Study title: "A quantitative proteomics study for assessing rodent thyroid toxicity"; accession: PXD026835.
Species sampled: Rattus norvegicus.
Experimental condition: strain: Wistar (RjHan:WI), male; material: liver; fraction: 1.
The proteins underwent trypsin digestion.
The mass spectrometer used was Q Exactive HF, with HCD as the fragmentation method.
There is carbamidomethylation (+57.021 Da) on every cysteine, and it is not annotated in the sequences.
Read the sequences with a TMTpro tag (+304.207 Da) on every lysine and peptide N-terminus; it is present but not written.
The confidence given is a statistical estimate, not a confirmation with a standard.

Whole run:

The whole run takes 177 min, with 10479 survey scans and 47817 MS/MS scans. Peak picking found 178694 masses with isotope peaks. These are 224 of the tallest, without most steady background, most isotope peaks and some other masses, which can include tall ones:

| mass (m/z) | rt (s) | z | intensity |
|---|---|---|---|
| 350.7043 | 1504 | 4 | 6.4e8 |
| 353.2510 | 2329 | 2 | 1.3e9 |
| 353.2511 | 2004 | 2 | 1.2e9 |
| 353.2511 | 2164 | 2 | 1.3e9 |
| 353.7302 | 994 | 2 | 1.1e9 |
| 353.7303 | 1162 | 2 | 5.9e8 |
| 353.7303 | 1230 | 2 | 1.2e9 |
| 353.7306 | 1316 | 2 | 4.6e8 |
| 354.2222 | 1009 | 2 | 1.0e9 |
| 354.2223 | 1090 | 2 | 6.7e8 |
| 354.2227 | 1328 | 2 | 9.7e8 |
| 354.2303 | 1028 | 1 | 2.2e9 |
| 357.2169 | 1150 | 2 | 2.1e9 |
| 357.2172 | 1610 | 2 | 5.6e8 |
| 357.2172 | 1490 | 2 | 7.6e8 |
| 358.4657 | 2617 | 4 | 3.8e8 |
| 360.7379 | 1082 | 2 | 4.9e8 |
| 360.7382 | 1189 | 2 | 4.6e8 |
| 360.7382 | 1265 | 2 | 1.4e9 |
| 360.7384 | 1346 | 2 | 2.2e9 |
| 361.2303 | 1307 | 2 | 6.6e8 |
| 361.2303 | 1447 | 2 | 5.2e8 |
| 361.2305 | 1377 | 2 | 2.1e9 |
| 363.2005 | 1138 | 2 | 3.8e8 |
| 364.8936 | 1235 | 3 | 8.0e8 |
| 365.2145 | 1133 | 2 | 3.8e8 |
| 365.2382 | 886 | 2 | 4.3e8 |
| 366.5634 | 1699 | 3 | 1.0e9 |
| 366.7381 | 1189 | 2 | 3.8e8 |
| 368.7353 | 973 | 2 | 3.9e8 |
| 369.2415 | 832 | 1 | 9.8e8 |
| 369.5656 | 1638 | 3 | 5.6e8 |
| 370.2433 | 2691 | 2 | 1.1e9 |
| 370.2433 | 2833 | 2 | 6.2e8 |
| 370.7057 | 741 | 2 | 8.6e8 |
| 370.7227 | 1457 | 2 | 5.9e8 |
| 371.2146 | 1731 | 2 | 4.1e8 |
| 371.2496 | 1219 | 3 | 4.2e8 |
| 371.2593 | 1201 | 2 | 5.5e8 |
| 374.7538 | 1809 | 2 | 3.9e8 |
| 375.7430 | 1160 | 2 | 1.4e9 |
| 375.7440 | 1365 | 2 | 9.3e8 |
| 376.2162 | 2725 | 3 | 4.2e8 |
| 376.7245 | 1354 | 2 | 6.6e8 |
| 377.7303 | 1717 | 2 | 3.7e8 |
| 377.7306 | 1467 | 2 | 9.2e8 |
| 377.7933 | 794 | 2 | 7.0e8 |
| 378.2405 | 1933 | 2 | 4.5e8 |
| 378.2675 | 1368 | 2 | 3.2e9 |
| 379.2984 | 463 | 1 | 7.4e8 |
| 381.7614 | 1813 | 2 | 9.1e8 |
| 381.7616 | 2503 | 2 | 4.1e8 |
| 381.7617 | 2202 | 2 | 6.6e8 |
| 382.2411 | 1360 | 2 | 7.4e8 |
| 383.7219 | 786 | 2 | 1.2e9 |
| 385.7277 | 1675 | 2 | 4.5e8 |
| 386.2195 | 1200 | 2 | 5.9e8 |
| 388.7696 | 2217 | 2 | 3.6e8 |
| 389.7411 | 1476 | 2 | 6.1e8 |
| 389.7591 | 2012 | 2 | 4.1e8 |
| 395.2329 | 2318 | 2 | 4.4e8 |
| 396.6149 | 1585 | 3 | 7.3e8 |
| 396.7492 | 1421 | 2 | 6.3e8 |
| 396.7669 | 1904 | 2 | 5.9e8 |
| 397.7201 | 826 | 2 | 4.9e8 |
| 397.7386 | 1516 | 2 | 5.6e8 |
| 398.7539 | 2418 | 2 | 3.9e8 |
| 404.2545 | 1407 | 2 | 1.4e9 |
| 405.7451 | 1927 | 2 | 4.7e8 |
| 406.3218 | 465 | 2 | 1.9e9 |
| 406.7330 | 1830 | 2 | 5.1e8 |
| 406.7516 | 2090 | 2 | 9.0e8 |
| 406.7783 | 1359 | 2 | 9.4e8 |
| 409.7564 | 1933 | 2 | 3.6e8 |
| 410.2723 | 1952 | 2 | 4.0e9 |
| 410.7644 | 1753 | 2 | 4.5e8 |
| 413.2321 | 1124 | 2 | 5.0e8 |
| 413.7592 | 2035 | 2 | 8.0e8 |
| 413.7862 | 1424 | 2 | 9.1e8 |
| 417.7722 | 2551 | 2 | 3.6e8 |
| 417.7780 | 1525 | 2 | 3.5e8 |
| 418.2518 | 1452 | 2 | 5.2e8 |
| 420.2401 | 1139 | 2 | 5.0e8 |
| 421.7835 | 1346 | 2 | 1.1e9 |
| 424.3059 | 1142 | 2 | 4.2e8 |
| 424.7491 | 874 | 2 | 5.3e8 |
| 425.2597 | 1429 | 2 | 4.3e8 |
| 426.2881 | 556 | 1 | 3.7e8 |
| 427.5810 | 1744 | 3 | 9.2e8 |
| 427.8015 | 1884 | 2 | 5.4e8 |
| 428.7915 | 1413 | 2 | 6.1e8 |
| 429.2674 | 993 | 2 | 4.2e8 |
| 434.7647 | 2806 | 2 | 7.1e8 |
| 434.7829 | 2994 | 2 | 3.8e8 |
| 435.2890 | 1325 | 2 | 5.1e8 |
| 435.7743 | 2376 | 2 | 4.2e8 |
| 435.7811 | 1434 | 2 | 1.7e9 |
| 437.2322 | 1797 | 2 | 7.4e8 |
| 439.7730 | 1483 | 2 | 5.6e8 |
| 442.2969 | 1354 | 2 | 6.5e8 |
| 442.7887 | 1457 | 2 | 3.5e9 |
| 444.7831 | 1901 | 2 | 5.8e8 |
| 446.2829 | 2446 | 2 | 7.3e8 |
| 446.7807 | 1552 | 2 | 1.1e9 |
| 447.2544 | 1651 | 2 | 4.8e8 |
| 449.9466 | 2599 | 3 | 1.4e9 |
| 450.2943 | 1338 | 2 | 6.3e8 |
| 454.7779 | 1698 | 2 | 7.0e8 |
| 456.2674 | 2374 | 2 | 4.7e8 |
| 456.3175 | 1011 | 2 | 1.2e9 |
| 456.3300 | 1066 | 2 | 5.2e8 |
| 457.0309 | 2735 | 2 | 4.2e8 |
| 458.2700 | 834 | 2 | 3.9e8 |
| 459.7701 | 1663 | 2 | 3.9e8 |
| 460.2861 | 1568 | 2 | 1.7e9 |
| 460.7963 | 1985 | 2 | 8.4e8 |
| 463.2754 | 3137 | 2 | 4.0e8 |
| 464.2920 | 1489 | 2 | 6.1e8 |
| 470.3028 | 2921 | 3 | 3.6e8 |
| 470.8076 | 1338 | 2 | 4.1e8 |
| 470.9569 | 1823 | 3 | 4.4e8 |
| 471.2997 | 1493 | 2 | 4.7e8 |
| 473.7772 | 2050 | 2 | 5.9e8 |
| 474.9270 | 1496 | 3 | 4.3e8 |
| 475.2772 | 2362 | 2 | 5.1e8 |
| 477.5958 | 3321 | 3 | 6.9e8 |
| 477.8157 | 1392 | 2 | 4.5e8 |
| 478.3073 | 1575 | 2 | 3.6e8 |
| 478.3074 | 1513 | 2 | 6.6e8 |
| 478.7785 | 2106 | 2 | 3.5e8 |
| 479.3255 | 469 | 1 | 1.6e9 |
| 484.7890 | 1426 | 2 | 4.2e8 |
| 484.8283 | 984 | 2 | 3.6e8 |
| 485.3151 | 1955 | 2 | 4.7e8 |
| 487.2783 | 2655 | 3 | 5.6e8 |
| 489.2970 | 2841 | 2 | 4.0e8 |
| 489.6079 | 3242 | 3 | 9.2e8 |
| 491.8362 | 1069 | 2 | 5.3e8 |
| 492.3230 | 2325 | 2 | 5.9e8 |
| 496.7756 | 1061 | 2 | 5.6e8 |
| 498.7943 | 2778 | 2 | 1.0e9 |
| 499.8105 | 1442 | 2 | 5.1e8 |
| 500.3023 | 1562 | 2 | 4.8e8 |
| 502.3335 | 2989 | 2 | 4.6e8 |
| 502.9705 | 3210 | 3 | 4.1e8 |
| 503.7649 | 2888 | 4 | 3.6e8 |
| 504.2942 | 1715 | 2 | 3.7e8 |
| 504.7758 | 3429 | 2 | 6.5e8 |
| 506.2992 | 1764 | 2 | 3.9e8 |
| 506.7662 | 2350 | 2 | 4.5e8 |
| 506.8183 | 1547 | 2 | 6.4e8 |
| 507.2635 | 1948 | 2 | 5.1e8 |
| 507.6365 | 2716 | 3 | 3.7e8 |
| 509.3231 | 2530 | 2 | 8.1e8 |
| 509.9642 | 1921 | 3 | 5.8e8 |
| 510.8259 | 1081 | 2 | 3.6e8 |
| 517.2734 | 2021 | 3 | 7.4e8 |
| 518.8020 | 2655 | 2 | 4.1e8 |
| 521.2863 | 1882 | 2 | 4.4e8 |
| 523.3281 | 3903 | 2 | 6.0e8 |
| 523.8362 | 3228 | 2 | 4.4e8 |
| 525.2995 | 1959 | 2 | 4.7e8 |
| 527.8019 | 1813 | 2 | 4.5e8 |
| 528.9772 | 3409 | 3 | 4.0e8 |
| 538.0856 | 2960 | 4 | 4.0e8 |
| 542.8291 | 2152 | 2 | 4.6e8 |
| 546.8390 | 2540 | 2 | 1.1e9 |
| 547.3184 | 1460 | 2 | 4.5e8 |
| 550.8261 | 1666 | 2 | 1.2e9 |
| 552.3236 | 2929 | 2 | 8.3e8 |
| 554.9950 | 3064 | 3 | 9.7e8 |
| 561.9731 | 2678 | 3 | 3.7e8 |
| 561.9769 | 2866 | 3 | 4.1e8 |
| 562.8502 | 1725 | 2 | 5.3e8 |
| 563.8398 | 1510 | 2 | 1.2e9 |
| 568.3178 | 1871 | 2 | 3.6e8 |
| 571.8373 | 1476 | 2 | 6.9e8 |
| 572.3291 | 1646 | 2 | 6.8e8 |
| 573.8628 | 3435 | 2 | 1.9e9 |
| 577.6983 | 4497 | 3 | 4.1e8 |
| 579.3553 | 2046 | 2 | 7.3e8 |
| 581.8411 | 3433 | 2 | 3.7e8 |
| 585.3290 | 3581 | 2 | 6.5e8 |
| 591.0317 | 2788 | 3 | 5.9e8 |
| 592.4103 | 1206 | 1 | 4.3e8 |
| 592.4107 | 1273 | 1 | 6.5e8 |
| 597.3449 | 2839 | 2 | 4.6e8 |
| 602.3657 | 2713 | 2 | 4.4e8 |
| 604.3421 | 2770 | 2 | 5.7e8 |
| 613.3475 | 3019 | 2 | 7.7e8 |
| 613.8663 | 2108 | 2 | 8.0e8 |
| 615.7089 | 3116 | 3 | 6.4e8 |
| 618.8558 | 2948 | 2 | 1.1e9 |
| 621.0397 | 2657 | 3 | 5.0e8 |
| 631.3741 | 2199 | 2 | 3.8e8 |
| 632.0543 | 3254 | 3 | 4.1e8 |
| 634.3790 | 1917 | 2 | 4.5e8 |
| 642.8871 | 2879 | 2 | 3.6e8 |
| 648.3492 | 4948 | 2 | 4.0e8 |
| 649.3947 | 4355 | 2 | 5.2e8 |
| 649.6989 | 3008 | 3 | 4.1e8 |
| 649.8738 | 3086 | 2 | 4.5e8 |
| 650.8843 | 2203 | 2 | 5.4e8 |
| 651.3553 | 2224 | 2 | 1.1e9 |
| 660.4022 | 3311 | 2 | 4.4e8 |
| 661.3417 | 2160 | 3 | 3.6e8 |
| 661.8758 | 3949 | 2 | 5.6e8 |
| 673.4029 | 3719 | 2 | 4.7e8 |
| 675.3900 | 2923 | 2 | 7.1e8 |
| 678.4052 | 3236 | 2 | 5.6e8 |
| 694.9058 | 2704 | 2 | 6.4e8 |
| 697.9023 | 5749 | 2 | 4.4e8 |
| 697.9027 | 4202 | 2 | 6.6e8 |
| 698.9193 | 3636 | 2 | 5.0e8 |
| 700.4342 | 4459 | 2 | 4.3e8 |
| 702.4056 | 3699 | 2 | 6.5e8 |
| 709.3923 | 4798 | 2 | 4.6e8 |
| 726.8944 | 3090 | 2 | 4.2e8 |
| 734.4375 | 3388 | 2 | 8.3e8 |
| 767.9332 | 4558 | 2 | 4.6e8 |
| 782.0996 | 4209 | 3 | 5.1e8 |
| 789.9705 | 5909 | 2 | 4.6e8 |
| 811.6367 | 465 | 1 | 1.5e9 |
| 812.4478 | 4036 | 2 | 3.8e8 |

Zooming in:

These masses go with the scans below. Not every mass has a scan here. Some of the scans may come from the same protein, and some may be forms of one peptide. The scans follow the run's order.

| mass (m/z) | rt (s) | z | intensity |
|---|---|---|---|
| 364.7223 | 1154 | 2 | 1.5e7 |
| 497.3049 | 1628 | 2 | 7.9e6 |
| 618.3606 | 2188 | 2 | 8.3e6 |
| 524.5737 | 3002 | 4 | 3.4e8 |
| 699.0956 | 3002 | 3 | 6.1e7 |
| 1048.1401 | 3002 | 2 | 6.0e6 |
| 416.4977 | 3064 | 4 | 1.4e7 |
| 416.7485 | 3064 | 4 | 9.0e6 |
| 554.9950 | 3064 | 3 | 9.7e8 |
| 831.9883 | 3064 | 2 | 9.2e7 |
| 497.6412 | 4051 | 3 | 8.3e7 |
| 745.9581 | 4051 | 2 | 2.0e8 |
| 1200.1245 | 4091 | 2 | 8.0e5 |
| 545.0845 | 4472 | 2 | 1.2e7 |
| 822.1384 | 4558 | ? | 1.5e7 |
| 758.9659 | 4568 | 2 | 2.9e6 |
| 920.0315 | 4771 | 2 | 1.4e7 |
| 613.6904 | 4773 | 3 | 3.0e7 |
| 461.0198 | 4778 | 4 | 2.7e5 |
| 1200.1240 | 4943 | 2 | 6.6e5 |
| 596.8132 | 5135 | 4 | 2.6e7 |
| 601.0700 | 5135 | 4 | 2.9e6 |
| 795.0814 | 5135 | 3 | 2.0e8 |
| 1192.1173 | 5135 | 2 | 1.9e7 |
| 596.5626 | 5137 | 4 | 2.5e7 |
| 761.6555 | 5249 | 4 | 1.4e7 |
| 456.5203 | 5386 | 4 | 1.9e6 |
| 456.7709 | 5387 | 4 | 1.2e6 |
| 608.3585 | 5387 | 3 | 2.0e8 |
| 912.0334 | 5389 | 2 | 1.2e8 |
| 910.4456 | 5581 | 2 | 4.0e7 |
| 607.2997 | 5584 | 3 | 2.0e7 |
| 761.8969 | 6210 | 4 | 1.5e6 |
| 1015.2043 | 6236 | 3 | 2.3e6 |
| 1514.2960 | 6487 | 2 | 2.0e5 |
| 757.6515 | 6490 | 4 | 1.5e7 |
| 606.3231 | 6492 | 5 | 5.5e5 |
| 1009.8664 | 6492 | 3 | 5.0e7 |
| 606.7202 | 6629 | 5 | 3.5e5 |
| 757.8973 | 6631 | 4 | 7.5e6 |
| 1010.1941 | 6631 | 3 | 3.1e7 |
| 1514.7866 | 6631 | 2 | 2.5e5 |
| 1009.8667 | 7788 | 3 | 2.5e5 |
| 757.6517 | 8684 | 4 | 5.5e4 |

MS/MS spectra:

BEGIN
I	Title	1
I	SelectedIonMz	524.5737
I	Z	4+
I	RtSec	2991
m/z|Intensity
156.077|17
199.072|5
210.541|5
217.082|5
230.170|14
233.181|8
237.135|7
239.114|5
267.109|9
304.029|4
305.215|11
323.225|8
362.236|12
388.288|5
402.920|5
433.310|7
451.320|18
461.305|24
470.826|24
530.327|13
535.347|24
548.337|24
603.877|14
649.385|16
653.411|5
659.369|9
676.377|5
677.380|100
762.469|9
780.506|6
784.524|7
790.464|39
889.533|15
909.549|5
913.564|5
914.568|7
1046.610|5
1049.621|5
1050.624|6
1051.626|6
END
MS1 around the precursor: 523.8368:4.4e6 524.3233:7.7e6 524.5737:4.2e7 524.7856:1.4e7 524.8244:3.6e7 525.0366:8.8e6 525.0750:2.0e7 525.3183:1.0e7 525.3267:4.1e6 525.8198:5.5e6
Sequences that fit:
1. GVSEIVHEGKK 0.99
Fragment assignments:
199.072,internal SE-H2O
217.082,internal SE
237.135,internal VH
239.114,internal HE-CO
267.109,internal HE
305.215,intact tag
362.236,b1
402.920,y5+++
433.310,a2
451.320,y1
461.305,b2
470.826,y3++
530.327,b3-H2O
535.347,y4++
548.337,b3
603.877,y5++
649.385,a4
653.411,y6++
659.369,b4-H2O
677.380,b4
762.469,a5
790.464,b5
889.533,b6

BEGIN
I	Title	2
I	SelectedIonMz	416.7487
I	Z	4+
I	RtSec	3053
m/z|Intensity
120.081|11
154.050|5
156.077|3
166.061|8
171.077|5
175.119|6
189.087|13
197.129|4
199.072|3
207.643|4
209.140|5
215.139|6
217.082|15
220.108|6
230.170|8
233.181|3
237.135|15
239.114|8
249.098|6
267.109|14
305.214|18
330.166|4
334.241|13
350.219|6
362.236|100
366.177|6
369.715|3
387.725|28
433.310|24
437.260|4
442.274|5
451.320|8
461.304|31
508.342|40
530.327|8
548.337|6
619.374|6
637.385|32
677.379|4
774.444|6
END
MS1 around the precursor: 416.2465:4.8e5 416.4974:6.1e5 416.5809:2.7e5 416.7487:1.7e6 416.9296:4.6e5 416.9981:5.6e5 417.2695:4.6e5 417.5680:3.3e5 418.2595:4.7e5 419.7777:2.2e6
Sequences that fit:
1. GVSEIVHEGK selected as M+1 0.99
Fragment assignments:
189.087,internal SE-CO
199.072,internal SE-H2O
209.140,internal VH-CO
217.082,internal SE
237.135,internal VH
239.114,internal HE-CO
249.098,internal HE-H2O
267.109,internal HE
305.214,intact tag
330.166,internal SEI
334.241,a1
350.219,internal IVH
362.236,b1
366.177,internal VHE
387.725,y4++
433.310,a2
437.260,y5++
451.320,y1
461.304,b2
508.342,y2
530.327,b3-H2O
548.337,b3
619.374,y3-H2O
637.385,y3
677.379,b4
774.444,y4

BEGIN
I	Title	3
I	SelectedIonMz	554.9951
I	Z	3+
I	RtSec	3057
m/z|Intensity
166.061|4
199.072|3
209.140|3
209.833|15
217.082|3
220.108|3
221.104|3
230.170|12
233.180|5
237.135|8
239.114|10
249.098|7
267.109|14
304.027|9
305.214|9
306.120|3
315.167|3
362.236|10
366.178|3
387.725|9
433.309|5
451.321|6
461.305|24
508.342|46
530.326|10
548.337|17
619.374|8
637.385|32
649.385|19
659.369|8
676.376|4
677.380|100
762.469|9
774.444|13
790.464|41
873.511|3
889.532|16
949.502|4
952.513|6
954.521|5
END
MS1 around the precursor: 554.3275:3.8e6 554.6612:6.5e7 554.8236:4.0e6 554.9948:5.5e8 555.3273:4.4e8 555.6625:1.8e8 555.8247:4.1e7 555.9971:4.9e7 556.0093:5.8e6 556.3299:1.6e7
Compared with scan 1, this peptide measures about 432.30 Da lighter. Recurring here: that scan's b1, b2, b3, b4, b5, b6 and y1. Moved by the same mass, divided by the ion's charge: scan 1's y5++ to 387.725 (y4++ here).
Sequences that fit:
1. GVSEIVHEGK 0.99
Fragment assignments:
199.072,internal SE-H2O
209.140,internal VH-CO
217.082,internal SE
237.135,internal VH
239.114,internal HE-CO
249.098,internal HE-H2O
267.109,internal HE
305.214,intact tag
362.236,b1
366.178,internal VHE
387.725,y4++
433.309,a2
451.321,y1
461.305,b2
508.342,y2
530.326,b3-H2O
548.337,b3
619.374,y3-H2O
637.385,y3
649.385,a4
659.369,b4-H2O
677.380,b4
762.469,a5
774.444,y4
790.464,b5
873.511,y5
889.532,b6

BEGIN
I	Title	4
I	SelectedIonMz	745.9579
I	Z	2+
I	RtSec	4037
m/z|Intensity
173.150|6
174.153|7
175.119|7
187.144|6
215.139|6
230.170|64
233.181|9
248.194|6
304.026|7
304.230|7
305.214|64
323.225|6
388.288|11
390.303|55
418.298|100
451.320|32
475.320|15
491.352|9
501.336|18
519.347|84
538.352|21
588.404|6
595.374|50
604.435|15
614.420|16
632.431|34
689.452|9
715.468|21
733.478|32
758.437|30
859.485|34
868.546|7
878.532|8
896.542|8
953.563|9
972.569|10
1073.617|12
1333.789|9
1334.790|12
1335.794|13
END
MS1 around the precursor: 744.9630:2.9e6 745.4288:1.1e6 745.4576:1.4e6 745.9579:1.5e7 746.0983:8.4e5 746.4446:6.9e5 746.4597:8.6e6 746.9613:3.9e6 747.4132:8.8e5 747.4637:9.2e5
Sequences that fit:
1. LTITYGSK 0.99
Fragment assignments:
187.144,internal TI-CO
215.139,internal TI
305.214,intact tag
390.303,a1
418.298,b1
451.320,y1
491.352,a2
501.336,b2-H2O
519.347,b2
538.352,y2
595.374,y3
604.435,a3
614.420,b3-H2O
632.431,b3
715.468,b4-H2O
733.478,b4
758.437,y4
859.485,y5
868.546,a5
878.532,b5-H2O
896.542,b5
953.563,b6
972.569,y6
1073.617,y7

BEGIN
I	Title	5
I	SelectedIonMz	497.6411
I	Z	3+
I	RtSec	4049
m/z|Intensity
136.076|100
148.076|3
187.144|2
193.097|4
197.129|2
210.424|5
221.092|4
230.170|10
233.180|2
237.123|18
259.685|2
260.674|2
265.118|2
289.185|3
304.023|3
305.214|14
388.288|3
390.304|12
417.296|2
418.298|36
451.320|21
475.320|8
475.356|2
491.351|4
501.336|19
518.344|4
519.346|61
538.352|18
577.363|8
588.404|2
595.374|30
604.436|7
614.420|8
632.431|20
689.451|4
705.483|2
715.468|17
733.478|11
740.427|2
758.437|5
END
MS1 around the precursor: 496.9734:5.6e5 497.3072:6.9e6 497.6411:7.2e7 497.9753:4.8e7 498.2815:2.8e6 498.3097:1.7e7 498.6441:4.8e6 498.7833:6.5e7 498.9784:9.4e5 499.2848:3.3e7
The same neutral mass as scan 4, in a different charge state and at about the same time. Shared peaks include scan 4's b1, b2, b3, b4, y1, y2, y3 and y4.
Sequences that fit:
1. LTITYGSK 0.99
Fragment assignments:
136.076,imm Y
193.097,internal YG-CO
221.092,internal YG
237.123,internal TY-CO
260.674,y2-H2O++
265.118,internal TY
289.185,y3-H2O++
305.214,intact tag
390.304,a1
418.298,b1
451.320,y1
491.351,a2
501.336,b2-H2O
519.346,b2
538.352,y2
577.363,y3-H2O
595.374,y3
604.436,a3
614.420,b3-H2O
632.431,b3
705.483,a4
715.468,b4-H2O
733.478,b4
740.427,y4-H2O
758.437,y4

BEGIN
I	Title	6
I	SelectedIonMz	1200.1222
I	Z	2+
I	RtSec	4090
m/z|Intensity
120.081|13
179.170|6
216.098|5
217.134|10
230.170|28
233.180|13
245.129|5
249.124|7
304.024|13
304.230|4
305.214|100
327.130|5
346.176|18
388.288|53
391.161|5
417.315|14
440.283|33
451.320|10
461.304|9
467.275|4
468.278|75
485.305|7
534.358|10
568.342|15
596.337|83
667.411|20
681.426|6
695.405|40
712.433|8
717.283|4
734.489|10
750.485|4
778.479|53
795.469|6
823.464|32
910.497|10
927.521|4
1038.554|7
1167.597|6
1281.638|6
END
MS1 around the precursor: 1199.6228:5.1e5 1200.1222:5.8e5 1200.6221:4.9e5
Sequences that fit:
1. YQVQSQENFEPFM(+15.99)K 0.90
Fragment assignments:
120.081,imm F
216.098,internal QS
217.134,internal PF-CO
245.129,internal PF
305.214,intact tag
391.161,internal ENF
440.283,a1
451.320,y1
468.278,b1
534.358,y2-CH4SO
568.342,a2
596.337,b2
667.411,a3
681.426,y3-CH4SO
695.405,b3
778.479,y4-CH4SO
795.469,a4
823.464,b4
910.497,b5
1038.554,b6
1167.597,b7
1281.638,b8

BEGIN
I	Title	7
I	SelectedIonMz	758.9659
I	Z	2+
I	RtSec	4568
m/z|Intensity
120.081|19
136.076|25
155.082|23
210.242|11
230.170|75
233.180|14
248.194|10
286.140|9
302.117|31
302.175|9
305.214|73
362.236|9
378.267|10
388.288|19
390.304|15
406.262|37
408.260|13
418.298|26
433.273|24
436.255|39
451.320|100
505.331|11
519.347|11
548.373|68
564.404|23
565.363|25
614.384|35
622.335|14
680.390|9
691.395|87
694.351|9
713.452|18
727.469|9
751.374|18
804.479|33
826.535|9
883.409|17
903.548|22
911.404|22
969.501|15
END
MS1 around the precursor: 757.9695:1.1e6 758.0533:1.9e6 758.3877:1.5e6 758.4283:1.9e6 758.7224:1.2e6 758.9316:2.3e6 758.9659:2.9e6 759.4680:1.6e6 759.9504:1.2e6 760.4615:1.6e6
Sequences that fit:
1. TLGDIVYK 0.99
Fragment assignments:
136.076,imm Y
286.140,internal LGD
305.214,intact tag
378.267,a1
406.262,b1
451.320,y1
519.347,b2
548.373,a3
614.384,y2
691.395,b4
713.452,y3
804.479,b5
826.535,y4
903.548,b6

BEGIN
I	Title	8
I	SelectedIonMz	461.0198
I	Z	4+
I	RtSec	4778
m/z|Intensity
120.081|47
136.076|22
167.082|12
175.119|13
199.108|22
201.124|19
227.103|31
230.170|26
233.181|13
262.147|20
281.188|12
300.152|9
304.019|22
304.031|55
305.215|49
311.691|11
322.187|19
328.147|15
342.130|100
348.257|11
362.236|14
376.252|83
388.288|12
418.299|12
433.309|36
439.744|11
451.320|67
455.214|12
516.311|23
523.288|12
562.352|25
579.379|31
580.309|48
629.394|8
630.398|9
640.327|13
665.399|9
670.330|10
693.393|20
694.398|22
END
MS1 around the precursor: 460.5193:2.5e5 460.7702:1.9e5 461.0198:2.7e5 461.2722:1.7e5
Sequences that fit:
1. AM(+15.99)GLPEDLIQK selected as M+2 0.99
Fragment assignments:
305.215,intact tag
342.130,internal PED
348.257,a1
376.252,b1
433.309,y1-H2O
451.320,y1
455.214,internal LPED
516.311,y6-H2O++
523.288,b2
562.352,y2-NH3
579.379,y2
580.309,b3
629.394,b4-CH4SO
630.398,b4-CH4SO isotope
665.399,a4
693.393,b4
694.398,b4 isotope

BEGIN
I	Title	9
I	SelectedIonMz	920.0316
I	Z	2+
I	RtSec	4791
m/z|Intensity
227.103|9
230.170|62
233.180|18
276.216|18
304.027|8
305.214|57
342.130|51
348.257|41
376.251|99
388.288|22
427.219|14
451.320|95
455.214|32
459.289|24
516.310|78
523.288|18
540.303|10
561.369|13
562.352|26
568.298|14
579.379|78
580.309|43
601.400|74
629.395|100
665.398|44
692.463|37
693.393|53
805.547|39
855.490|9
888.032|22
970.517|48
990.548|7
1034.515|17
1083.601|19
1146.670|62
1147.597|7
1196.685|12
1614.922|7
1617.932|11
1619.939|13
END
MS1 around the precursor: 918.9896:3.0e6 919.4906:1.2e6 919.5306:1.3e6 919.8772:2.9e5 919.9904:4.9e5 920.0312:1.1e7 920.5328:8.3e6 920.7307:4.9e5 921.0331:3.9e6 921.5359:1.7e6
Sequences that fit:
1. AM(+15.99)GLPEDLIQK 0.99
Fragment assignments:
227.103,internal PE
305.214,intact tag
342.130,internal PED
348.257,a1
376.251,b1
451.320,y1
455.214,internal LPED
459.289,b2-CH4SO
516.310,y6-H2O++
523.288,b2
561.369,y2-H2O
562.352,y2-NH3
568.298,internal PEDLI
579.379,y2
580.309,b3
629.395,b4-CH4SO
665.398,a4
692.463,y3
693.393,b4
805.547,y4
855.490,b6-CH4SO
888.032,precursor-CH4SO++
970.517,b7-CH4SO
1034.515,b7
1083.601,b8-CH4SO
1146.670,y7
1147.597,b8
1196.685,b9-CH4SO

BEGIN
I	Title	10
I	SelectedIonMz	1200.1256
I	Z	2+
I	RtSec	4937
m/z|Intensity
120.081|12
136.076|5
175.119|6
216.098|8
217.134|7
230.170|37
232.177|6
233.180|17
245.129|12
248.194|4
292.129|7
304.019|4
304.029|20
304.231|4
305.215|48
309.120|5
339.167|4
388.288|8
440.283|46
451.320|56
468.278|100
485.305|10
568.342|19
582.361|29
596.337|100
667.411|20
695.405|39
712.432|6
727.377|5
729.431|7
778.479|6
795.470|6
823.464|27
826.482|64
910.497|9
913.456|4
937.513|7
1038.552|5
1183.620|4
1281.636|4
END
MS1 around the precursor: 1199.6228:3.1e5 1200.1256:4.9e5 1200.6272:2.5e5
The same precursor as scan 6, but 14 min later. A modification may sit on another residue here, which would move the fragments between the two sites. The peaks in common include that scan's b1, b2, b3, b4, b5, b6, b8 and y1.
Sequences that fit:
1. YQVQSQENFEP(+15.99)FMK 0.65
2. YQVQSQENFEPFM(+15.99)K 0.20
Localization is not certain.
Fragment assignments, assuming the first:
120.081,imm F
136.076,imm Y
216.098,internal QS
305.215,intact tag
440.283,a1
451.320,y1
468.278,b1
568.342,a2
582.361,y2
596.337,b2
667.411,a3
695.405,b3
729.431,y3
795.470,a4
823.464,b4
910.497,b5
1038.552,b6
1281.636,b8

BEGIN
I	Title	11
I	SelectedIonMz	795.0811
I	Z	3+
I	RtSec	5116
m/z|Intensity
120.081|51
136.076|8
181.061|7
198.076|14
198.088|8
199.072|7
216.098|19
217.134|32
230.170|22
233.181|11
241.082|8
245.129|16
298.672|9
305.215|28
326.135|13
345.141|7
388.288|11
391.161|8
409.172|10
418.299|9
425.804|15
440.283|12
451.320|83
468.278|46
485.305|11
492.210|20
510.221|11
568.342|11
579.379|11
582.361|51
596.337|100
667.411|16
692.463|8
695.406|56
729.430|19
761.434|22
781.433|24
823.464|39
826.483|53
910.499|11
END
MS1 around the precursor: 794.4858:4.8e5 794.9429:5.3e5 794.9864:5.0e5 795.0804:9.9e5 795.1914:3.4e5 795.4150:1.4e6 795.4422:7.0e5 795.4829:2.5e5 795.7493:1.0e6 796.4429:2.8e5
Compared with scan 6, the neutral mass is about 16.01 Da lighter. The peaks in common include that scan's b1, b2, b3, b4, b5 and y1.
Sequences that fit:
1. YQVQSQENFEPFMK 0.99
Fragment assignments:
120.081,imm F
136.076,imm Y
198.088,internal QS-H2O
216.098,internal QS
217.134,internal PF-CO
245.129,internal PF
305.215,intact tag
345.141,internal SQE
391.161,internal ENF
440.283,a1
451.320,y1
468.278,b1
568.342,a2
582.361,y2
596.337,b2
667.411,a3
695.406,b3
729.430,y3
823.464,b4
826.483,y4
910.499,b5

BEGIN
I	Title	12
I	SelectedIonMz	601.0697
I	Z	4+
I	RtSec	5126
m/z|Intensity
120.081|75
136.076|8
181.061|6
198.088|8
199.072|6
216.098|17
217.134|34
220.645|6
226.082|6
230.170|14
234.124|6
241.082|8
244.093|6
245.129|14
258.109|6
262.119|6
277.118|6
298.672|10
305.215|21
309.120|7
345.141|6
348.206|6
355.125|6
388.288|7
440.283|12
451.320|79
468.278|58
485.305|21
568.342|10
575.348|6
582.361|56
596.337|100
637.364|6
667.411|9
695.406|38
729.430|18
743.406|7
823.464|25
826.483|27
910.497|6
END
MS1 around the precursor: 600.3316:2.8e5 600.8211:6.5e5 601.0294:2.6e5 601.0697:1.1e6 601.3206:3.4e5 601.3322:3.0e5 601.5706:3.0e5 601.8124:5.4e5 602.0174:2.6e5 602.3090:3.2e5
Sequences that fit:
1. YQVQSQENFEP(+15.99)FMK selected as M+2 0.40
2. YQVQSQENFEPFM(+15.99)K selected as M+2 0.10
Localization is not certain.
Fragment assignments, assuming the first:
120.081,imm F
136.076,imm Y
198.088,internal QS-H2O
216.098,internal QS
226.082,internal EN-H2O
234.124,internal NF-CO
244.093,internal EN
258.109,internal QE
262.119,internal NF
277.118,internal FE
305.215,intact tag
345.141,internal SQE
440.283,a1
451.320,y1
468.278,b1
568.342,a2
582.361,y2
596.337,b2
667.411,a3
695.406,b3
729.430,y3
823.464,b4
910.497,b5

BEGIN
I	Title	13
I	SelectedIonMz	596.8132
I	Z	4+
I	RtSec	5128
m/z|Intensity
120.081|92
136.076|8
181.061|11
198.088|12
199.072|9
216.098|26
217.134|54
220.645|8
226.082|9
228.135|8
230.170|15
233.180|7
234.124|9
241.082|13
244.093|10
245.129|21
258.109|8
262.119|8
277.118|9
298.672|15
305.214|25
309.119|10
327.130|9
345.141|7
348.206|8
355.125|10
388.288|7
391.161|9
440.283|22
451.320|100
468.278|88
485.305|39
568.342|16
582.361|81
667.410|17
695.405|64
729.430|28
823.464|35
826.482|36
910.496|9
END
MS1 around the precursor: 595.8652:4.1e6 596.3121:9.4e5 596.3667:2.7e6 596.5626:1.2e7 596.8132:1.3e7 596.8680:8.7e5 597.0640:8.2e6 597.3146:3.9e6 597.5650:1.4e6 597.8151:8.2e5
Sequences that fit:
1. YQVQSQENFEPFMK selected as M+1 0.99
Fragment assignments:
120.081,imm F
136.076,imm Y
198.088,internal QS-H2O
216.098,internal QS
217.134,internal PF-CO
226.082,internal EN-H2O
228.135,internal QV
234.124,internal NF-CO
244.093,internal EN
245.129,internal PF
258.109,internal QE
262.119,internal NF
277.118,internal FE
305.214,intact tag
327.130,internal SQE-H2O
345.141,internal SQE
391.161,internal ENF
440.283,a1
451.320,y1
468.278,b1
568.342,a2
582.361,y2
667.410,a3
695.405,b3
729.430,y3
823.464,b4
826.482,y4
910.496,b5

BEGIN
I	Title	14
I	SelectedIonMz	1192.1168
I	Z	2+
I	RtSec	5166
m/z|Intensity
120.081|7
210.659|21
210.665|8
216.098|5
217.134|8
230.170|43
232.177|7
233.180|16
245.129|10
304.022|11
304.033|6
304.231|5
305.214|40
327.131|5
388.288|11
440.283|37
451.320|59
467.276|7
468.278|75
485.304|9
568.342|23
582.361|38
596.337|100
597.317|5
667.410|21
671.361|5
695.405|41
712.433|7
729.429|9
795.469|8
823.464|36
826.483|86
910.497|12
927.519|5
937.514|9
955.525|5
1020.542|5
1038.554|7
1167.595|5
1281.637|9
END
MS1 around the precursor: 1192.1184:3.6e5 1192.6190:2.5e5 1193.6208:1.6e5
Same neutral mass as scan 11, at another charge. Shared peaks include scan 11's b2, b3, b4, b5, y1, y2, y3 and y4.
Sequences that fit:
1. YQVQSQENFEPFMK 0.99
Fragment assignments:
120.081,imm F
216.098,internal QS
217.134,internal PF-CO
245.129,internal PF
305.214,intact tag
440.283,a1
451.320,y1
468.278,b1
568.342,a2
582.361,y2
596.337,b2
667.410,a3
695.405,b3
729.429,y3
795.469,a4
823.464,b4
826.483,y4
910.497,b5
937.514,y5-H2O
955.525,y5
1020.542,b6-H2O
1038.554,b6
1167.595,b7
1281.637,b8

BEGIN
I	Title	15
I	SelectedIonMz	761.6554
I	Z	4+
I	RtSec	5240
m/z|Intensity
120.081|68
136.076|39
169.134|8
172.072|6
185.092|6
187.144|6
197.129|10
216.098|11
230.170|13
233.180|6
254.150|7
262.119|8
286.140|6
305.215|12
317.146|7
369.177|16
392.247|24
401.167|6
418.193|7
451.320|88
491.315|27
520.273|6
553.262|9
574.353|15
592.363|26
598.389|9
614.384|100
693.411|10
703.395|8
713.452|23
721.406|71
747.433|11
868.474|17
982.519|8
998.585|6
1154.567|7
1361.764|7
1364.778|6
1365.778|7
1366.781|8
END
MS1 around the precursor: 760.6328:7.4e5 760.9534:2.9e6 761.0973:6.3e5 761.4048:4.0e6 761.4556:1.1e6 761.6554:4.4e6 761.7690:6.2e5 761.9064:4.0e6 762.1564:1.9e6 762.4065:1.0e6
Against scan 7, this peptide measures about 1526.68 Da heavier. The peaks in common include that scan's y1, y2 and y3.
Sequences that fit:
1. SVTEFNGDTITNTM(+15.99)TLGDIVYK 0.90
Fragment assignments:
120.081,imm F
136.076,imm Y
172.072,internal NG
216.098,internal TN
262.119,internal FN
286.140,internal LGD
305.215,intact tag
317.146,internal TNT
392.247,b1
451.320,y1
491.315,b2
574.353,b3-H2O
592.363,b3
614.384,y2
693.411,a4
703.395,b4-H2O
713.452,y3
721.406,b4
868.474,b5
982.519,b6
998.585,y6
1154.567,b8

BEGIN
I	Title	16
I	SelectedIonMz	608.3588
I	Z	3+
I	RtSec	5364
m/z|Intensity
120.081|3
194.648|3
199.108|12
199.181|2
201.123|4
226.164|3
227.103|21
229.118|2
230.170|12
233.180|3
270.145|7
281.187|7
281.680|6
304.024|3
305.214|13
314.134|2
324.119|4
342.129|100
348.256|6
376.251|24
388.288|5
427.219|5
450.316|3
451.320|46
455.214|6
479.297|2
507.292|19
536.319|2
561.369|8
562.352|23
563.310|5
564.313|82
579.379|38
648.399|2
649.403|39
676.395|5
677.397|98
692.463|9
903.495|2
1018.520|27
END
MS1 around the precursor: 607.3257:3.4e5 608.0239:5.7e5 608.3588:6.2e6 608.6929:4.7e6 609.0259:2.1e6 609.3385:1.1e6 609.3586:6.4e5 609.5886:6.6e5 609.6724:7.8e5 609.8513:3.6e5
Compared with scan 9, the neutral mass is about 15.99 Da lighter. Recurring here: scan 9's b1, y1, y2 and y3. Moved by the same mass: scan 9's b2 to 507.292, b3 to 564.313, b4 to 677.397, b7 to 1018.520.
Sequences that fit:
1. AMGLPEDLIQK 0.99
Fragment assignments:
199.108,internal PE-CO
201.123,internal DL-CO
226.164,y1++
227.103,internal PE
229.118,internal DL
281.680,y2-NH3++
305.214,intact tag
324.119,internal PED-H2O
342.129,internal PED
348.256,a1
376.251,b1
451.320,y1
455.214,internal LPED
479.297,a2
507.292,b2
536.319,a3
561.369,y2-H2O
562.352,y2-NH3
564.313,b3
579.379,y2
649.403,a4
677.397,b4
692.463,y3
903.495,b6
1018.520,b7

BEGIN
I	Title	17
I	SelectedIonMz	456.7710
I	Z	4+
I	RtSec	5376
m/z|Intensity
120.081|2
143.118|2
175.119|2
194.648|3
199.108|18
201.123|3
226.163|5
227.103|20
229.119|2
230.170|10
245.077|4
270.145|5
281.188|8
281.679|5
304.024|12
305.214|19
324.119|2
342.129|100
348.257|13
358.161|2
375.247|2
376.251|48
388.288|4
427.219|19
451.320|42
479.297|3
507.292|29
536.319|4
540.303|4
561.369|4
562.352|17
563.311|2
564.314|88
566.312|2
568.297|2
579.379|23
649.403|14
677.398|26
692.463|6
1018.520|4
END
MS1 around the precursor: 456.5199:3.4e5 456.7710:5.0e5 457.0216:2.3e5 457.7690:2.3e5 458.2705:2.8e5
Sequences that fit:
1. AMGLPEDLIQK selected as M+1 0.99
Fragment assignments:
199.108,internal PE-CO
201.123,internal DL-CO
226.163,y1++
227.103,internal PE
229.119,internal DL
245.077,internal ED
281.679,y2-NH3++
305.214,intact tag
324.119,internal PED-H2O
342.129,internal PED
348.257,a1
358.161,internal EDL
376.251,b1
451.320,y1
479.297,a2
507.292,b2
536.319,a3
561.369,y2-H2O
562.352,y2-NH3
564.314,b3
568.297,internal PEDLI
579.379,y2
649.403,a4
677.398,b4
692.463,y3
1018.520,b7

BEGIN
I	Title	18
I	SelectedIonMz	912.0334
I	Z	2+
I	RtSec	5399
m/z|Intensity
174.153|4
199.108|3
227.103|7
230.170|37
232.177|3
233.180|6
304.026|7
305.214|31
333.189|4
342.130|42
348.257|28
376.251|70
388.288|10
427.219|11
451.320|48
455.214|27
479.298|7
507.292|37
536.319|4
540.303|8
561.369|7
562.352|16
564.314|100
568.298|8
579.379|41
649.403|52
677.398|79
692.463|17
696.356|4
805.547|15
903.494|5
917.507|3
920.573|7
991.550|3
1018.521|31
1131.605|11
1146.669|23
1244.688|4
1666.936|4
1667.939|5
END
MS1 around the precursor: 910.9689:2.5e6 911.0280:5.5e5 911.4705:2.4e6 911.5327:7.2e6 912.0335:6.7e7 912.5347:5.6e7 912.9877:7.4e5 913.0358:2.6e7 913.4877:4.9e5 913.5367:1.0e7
Same neutral mass as scan 16, at another charge. The peaks in common include that scan's b2, b3, b4, b6, b7, y1, y2 and y3.
Sequences that fit:
1. AMGLPEDLIQK 0.99
Fragment assignments:
199.108,internal PE-CO
227.103,internal PE
305.214,intact tag
342.130,internal PED
348.257,a1
376.251,b1
451.320,y1
455.214,internal LPED
479.298,a2
507.292,b2
536.319,a3
561.369,y2-H2O
562.352,y2-NH3
564.314,b3
568.298,internal PEDLI
579.379,y2
649.403,a4
677.398,b4
692.463,y3
696.356,internal PEDLIQ
805.547,y4
903.494,b6
920.573,y5
1018.521,b7
1131.605,b8
1146.669,y7
1244.688,b9

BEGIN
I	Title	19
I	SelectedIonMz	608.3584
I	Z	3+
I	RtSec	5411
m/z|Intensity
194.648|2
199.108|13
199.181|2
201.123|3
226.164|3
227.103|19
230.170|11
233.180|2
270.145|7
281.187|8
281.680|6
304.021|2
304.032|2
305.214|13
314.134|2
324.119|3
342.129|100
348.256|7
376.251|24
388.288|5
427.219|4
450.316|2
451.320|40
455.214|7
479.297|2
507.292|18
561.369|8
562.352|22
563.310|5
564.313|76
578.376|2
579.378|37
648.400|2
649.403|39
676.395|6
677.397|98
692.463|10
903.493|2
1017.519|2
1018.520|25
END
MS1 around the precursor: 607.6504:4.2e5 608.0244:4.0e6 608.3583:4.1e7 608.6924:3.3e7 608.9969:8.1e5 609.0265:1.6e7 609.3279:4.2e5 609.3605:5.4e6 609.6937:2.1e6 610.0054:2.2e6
The same neutral mass as scan 18, in a different charge state and at about the same time. Shared peaks include scan 18's b2, b3, b4, b6, b7, y1, y2 and y3.
Sequences that fit:
1. AMGLPEDLIQK 0.99
Fragment assignments:
199.108,internal PE-CO
226.164,y1++
227.103,internal PE
281.680,y2-NH3++
305.214,intact tag
324.119,internal PED-H2O
342.129,internal PED
348.256,a1
376.251,b1
451.320,y1
455.214,internal LPED
479.297,a2
507.292,b2
561.369,y2-H2O
562.352,y2-NH3
564.313,b3
579.378,y2
649.403,a4
677.397,b4
692.463,y3
903.493,b6
1018.520,b7

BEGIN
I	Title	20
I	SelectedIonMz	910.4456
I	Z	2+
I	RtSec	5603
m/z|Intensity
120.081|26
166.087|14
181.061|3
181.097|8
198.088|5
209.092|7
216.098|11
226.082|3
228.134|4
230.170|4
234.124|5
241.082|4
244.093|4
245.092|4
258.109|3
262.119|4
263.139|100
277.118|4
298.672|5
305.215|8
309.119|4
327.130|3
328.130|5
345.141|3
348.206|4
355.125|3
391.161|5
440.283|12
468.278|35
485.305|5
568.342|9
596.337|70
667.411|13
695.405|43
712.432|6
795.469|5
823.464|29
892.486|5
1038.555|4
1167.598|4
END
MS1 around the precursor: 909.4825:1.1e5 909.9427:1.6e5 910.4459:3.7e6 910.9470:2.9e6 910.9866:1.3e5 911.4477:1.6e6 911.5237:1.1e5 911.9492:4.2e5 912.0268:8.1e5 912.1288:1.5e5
Compared with scan 14, this peptide measures about 563.34 Da lighter. Recurring here: scan 14's b1, b2, b3, b4, b6 and b7. Shifted by that mass: that scan's y3 to 166.087 (y1 here), y4 to 263.139 (y2 here).
Sequences that fit:
1. YQVQSQENFEPF 0.99
Fragment assignments:
120.081,imm F
166.087,y1
198.088,internal QS-H2O
216.098,internal QS
226.082,internal EN-H2O
228.134,internal QV
234.124,internal NF-CO
244.093,internal EN
258.109,internal QE
262.119,internal NF
263.139,y2
277.118,internal FE
305.215,intact tag
327.130,internal SQE-H2O
345.141,internal SQE
391.161,internal ENF
440.283,a1
468.278,b1
568.342,a2
596.337,b2
667.411,a3
695.405,b3
795.469,a4
823.464,b4
892.486,b5-H2O
1038.555,b6
1167.598,b7

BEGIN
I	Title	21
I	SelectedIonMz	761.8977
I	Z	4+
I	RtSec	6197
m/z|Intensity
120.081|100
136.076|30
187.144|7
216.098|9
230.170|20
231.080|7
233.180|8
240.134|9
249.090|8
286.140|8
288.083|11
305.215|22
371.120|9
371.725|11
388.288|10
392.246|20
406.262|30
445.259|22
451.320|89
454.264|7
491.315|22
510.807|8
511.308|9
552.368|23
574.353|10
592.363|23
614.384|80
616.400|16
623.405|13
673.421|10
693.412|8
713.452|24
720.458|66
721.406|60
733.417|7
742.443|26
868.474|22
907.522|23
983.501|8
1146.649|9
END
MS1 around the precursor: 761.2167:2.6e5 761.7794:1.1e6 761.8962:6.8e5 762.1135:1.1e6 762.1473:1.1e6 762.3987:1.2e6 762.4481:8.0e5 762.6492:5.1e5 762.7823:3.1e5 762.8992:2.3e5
Compared with scan 15, this peptide measures about 0.97 Da heavier. Recurring here: scan 15's b1, b2, b3, b4, b5, y1, y2 and y3. Moved by the same mass: that scan's b6 to 983.501.
Sequences that fit:
1. SVTEFN(+0.98)GDTITNTM(+15.99)TLGDIVYK 0.85
Fragment assignments:
120.081,imm F
136.076,imm Y
216.098,internal TN
231.080,internal TM(+15.99)-H2O
249.090,internal TM(+15.99)
286.140,internal LGD
288.083,internal N(+0.98)GD
305.215,intact tag
392.246,b1
451.320,y1
491.315,b2
574.353,b3-H2O
592.363,b3
614.384,y2
693.412,a4
713.452,y3
721.406,b4
868.474,b5
983.501,b6

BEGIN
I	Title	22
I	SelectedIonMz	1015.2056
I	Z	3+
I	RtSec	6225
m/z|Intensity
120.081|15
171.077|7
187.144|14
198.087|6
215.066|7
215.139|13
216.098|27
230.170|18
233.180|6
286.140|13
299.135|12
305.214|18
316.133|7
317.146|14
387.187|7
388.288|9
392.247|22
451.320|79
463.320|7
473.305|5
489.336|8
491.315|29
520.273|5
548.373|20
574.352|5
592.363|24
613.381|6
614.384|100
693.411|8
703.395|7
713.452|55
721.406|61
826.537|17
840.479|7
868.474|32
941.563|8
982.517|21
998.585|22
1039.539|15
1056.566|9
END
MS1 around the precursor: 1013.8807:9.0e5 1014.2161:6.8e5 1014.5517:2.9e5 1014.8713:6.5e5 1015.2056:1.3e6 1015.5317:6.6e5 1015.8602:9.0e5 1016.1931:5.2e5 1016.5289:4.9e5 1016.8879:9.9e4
Same neutral mass as scan 15, in a different charge state, but 16 min later. Shared peaks include that scan's b3, b4, b5, b6, y1, y2, y3 and y6.
Sequences that fit:
1. SVTEFNGDTITNTM(+15.99)TLGDIVYK 0.90
Fragment assignments:
120.081,imm F
187.144,internal TI-CO
198.087,internal TN-H2O
215.139,internal TI
216.098,internal TN
286.140,internal LGD
299.135,internal TNT-H2O
305.214,intact tag
317.146,internal TNT
387.187,internal GDTI
392.247,b1
451.320,y1
463.320,a2
473.305,b2-H2O
491.315,b2
574.352,b3-H2O
592.363,b3
614.384,y2
693.411,a4
703.395,b4-H2O
713.452,y3
721.406,b4
826.537,y4
840.479,a5
868.474,b5
941.563,y5
982.517,b6
998.585,y6
1039.539,b7

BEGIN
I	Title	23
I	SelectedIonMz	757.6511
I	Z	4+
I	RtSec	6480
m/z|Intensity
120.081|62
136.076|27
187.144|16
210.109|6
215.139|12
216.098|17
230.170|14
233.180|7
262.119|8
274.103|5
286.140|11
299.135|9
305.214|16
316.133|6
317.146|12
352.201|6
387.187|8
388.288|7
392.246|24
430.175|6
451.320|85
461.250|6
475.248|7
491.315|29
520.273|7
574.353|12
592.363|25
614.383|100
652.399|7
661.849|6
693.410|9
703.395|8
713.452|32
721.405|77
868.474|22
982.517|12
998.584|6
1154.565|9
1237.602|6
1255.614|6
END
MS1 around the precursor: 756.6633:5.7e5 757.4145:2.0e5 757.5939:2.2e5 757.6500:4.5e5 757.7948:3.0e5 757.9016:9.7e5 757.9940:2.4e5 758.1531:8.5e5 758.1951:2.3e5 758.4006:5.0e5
Against scan 15, this peptide measures about 16.02 Da lighter. Recurring here: scan 15's b4, b5, b6, b8, y1, y2, y3 and y6.
Sequences that fit:
1. SVTEFNGDTITNTMTLGDIVYK 0.99
Fragment assignments:
120.081,imm F
136.076,imm Y
187.144,internal TI-CO
215.139,internal TI
216.098,internal TN
262.119,internal FN
274.103,internal GDT
286.140,internal LGD
299.135,internal TNT-H2O
305.214,intact tag
317.146,internal TNT
387.187,internal GDTI
392.246,b1
451.320,y1
491.315,b2
574.353,b3-H2O
592.363,b3
614.383,y2
693.410,a4
703.395,b4-H2O
713.452,y3
721.405,b4
868.474,b5
982.517,b6
998.584,y6
1154.565,b8
1237.602,b9-H2O
1255.614,b9

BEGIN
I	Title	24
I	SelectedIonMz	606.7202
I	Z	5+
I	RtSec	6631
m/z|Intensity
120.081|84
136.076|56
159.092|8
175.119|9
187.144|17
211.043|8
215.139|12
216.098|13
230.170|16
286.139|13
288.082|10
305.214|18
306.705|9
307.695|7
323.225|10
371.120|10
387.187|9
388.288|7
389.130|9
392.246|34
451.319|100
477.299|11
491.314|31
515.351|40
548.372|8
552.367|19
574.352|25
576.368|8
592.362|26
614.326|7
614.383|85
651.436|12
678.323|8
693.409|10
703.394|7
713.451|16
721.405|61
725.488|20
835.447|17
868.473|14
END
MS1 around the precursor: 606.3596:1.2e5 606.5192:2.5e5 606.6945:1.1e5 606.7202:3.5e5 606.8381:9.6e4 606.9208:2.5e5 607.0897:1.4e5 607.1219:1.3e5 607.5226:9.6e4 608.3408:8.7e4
Sequences that fit:
1. SVTEFN(+0.98)GDTITNTMTLGDIVYK selected as M+1 0.70
2. SVTEFNGDTITN(+0.98)TMTLGDIVYK selected as M+1 0.20
Fragment assignments, assuming the first:
120.081,imm F
136.076,imm Y
187.144,internal TI-CO
215.139,internal TI
216.098,internal TN
286.139,internal LGD
288.082,internal N(+0.98)GD
305.214,intact tag
307.695,y2++
387.187,internal GDTI
389.130,internal N(+0.98)GDT
392.246,b1
451.319,y1
491.314,b2
574.352,b3-H2O
592.362,b3
614.383,y2
693.409,a4
703.394,b4-H2O
713.451,y3
721.405,b4
868.473,b5

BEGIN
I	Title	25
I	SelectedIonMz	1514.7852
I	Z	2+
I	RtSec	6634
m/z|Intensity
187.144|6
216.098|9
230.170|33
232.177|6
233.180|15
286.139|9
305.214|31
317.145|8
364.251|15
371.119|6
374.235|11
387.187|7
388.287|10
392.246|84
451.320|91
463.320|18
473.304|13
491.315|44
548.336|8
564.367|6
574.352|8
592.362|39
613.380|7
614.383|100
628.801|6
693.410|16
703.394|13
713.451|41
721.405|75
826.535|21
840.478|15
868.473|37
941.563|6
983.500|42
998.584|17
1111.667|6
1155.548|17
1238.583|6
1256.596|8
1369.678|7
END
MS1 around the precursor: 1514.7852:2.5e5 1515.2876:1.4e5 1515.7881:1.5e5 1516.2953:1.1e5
Relative to scan 23, the neutral mass is about 0.98 Da heavier. The peaks in common include that scan's b2, b3, b4, b5, y1, y2, y3 and y6. Shifted by that mass: that scan's b6 to 983.500, b8 to 1155.548, b9 to 1256.596.
Sequences that fit:
1. SVTEFN(+0.98)GDTITNTMTLGDIVYK 0.99
Fragment assignments:
216.098,internal TN
286.139,internal LGD
305.214,intact tag
317.145,internal TNT
364.251,a1
387.187,internal GDTI
392.246,b1
451.320,y1
463.320,a2
473.304,b2-H2O
491.315,b2
564.367,a3
574.352,b3-H2O
592.362,b3
614.383,y2
693.410,a4
703.394,b4-H2O
713.451,y3
721.405,b4
826.535,y4
840.478,a5
868.473,b5
941.563,y5
983.500,b6
998.584,y6
1111.667,y7
1155.548,b8
1238.583,b9-H2O
1256.596,b9
1369.678,b10

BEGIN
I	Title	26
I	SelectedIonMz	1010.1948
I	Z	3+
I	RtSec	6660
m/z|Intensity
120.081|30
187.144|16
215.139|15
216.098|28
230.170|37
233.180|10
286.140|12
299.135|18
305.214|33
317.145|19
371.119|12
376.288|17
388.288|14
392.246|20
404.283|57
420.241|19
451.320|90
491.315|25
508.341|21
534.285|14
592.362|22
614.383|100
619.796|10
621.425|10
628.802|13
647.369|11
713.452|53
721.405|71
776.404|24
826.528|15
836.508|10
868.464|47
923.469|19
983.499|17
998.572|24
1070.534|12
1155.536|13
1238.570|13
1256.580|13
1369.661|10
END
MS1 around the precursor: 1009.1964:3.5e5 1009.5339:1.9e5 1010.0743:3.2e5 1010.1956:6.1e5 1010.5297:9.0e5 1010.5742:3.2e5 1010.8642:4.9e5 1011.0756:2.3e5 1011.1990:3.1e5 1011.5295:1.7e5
Same neutral mass as scan 25, at another charge and at about the same time. Shared peaks include scan 25's b3, b4, b5, b6, y1, y2, y3 and y4.
Sequences that fit:
1. SVTEFN(+0.98)GDTITNTMTLGDIVYK 0.99
Fragment assignments:
120.081,imm F
187.144,internal TI-CO
215.139,internal TI
216.098,internal TN
286.140,internal LGD
299.135,internal TNT-H2O
305.214,intact tag
317.145,internal TNT
392.246,b1
451.320,y1
491.315,b2
592.362,b3
614.383,y2
713.452,y3
721.405,b4
826.528,y4
868.464,b5
983.499,b6

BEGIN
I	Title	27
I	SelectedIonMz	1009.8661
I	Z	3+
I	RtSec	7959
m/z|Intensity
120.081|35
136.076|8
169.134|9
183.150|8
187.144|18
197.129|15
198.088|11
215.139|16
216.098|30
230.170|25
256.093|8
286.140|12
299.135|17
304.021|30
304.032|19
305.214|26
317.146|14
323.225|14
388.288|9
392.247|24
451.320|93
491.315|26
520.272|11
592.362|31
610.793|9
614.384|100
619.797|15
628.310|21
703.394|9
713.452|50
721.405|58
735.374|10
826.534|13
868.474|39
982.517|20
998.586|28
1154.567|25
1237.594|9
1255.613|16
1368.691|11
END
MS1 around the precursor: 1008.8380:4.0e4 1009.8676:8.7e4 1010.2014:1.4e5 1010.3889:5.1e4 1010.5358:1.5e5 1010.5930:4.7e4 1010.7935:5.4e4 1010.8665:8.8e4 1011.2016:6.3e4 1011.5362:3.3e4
The same neutral mass as scan 23, in a different charge state, but 25 min later. Recurring here: that scan's b5, b6, b8, b9, y1, y2, y3 and y6.
Sequences that fit:
1. SVTEFNGDTITNTMTLGDIVYK 0.99
Fragment assignments:
120.081,imm F
136.076,imm Y
187.144,internal TI-CO
197.129,internal TI-H2O
198.088,internal TN-H2O
215.139,internal TI
216.098,internal TN
286.140,internal LGD
299.135,internal TNT-H2O
305.214,intact tag
317.146,internal TNT
392.247,b1
451.320,y1
491.315,b2
592.362,b3
614.384,y2
703.394,b4-H2O
713.452,y3
721.405,b4
826.534,y4
868.474,b5
982.517,b6
998.586,y6
1154.567,b8
1237.594,b9-H2O
1255.613,b9
1368.691,b10

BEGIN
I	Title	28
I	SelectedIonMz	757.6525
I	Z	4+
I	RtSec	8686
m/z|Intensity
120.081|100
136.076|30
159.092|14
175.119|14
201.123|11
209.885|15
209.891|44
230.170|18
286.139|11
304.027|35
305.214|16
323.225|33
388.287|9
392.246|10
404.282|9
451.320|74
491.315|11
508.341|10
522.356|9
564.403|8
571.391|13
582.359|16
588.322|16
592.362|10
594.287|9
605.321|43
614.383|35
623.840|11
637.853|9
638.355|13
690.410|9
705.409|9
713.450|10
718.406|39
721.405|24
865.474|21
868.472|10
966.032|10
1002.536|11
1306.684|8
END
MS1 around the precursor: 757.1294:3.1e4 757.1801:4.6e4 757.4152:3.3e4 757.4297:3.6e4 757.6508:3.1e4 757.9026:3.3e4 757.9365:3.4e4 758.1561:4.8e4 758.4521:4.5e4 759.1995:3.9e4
Same neutral mass as scan 27, in a different charge state, but 12 min later. The peaks in common include scan 27's b1, b2, b3, b4, b5, y1, y2 and y3.
Sequences that fit:
1. SVTEFNGDTITNTMTLGDIVYK 0.90
Fragment assignments:
120.081,imm F
136.076,imm Y
286.139,internal LGD
305.214,intact tag
392.246,b1
451.320,y1
491.315,b2
592.362,b3
614.383,y2
713.450,y3
721.405,b4
868.472,b5

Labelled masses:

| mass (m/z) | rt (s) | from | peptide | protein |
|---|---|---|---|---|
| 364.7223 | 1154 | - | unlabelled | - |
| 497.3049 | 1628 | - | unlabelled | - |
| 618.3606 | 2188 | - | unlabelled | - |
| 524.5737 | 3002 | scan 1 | GVSEIVHEGKK | Fabp1 |
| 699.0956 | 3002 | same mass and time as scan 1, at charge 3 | GVSEIVHEGKK | Fabp1 |
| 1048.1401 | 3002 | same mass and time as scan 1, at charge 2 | GVSEIVHEGKK | Fabp1 |
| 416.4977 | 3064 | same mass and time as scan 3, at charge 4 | GVSEIVHEGK | Fabp1 |
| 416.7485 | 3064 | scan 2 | GVSEIVHEGK selected as M+1 | Fabp1 |
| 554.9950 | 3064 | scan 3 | GVSEIVHEGK | Fabp1 |
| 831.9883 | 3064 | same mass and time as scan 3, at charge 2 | GVSEIVHEGK | Fabp1 |
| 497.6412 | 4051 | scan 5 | LTITYGSK | Fabp1 |
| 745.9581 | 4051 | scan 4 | LTITYGSK | Fabp1 |
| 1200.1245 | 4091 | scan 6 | YQVQSQENFEPFM(+15.99)K | Fabp1 |
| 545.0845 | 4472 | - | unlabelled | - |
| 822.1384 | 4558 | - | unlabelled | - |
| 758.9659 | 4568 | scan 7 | TLGDIVYK | Fabp1 |
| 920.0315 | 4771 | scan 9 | AM(+15.99)GLPEDLIQK | Fabp1 |
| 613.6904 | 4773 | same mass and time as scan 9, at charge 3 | AM(+15.99)GLPEDLIQK | Fabp1 |
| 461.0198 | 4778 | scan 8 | AM(+15.99)GLPEDLIQK selected as M+2 | Fabp1 |
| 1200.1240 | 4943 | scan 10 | YQVQSQENFEP(+15.99)FMK (site uncertain) | Fabp1 |
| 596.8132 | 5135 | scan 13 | YQVQSQENFEPFMK selected as M+1 | Fabp1 |
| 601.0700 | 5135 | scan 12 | YQVQSQENFEP(+15.99)FMK selected as M+2 (only a guess) | Fabp1, if the peptide is right |
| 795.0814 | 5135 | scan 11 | YQVQSQENFEPFMK | Fabp1 |
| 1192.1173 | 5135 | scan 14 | YQVQSQENFEPFMK | Fabp1 |
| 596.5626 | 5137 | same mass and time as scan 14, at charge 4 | YQVQSQENFEPFMK | Fabp1 |
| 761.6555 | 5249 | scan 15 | SVTEFNGDTITNTM(+15.99)TLGDIVYK | Fabp1 |
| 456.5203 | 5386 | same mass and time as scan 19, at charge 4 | AMGLPEDLIQK | Fabp1 |
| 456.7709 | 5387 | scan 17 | AMGLPEDLIQK selected as M+1 | Fabp1 |
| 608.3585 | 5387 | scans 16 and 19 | AMGLPEDLIQK | Fabp1 |
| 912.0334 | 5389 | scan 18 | AMGLPEDLIQK | Fabp1 |
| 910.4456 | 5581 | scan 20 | YQVQSQENFEPF | Fabp1 |
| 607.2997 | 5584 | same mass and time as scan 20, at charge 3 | YQVQSQENFEPF | Fabp1 |
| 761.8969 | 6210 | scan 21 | SVTEFN(+0.98)GDTITNTM(+15.99)TLGDIVYK | Fabp1 |
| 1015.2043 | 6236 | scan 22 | SVTEFNGDTITNTM(+15.99)TLGDIVYK | Fabp1 |
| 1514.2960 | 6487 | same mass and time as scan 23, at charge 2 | SVTEFNGDTITNTMTLGDIVYK | Fabp1 |
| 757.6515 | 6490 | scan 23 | SVTEFNGDTITNTMTLGDIVYK | Fabp1 |
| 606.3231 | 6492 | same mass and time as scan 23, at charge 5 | SVTEFNGDTITNTMTLGDIVYK | Fabp1 |
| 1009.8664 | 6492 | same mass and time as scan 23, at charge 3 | SVTEFNGDTITNTMTLGDIVYK | Fabp1 |
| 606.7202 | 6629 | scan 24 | SVTEFN(+0.98)GDTITNTMTLGDIVYK selected as M+1 (uncertain) | Fabp1 |
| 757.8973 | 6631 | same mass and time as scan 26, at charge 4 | SVTEFN(+0.98)GDTITNTMTLGDIVYK | Fabp1 |
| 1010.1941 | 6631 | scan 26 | SVTEFN(+0.98)GDTITNTMTLGDIVYK | Fabp1 |
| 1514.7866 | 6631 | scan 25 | SVTEFN(+0.98)GDTITNTMTLGDIVYK | Fabp1 |
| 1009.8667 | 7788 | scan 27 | SVTEFNGDTITNTMTLGDIVYK | Fabp1 |
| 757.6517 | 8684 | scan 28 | SVTEFNGDTITNTMTLGDIVYK | Fabp1 |

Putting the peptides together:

- Scans 1, 2, 3, 4, 5, 6, 7, 8, 9, 10, 11, 13, 14, 15, 16, 17, 18, 19, 20, 21, 22, 23, 24, 25, 26, 27 and 28: 8 peptides of Fatty acid-binding protein, liver (Fabp1, P02692). These scans cover residues 7-31, 37-47, 50-57 and 100-121 of its 127 residues. Scan 12 may belong here too.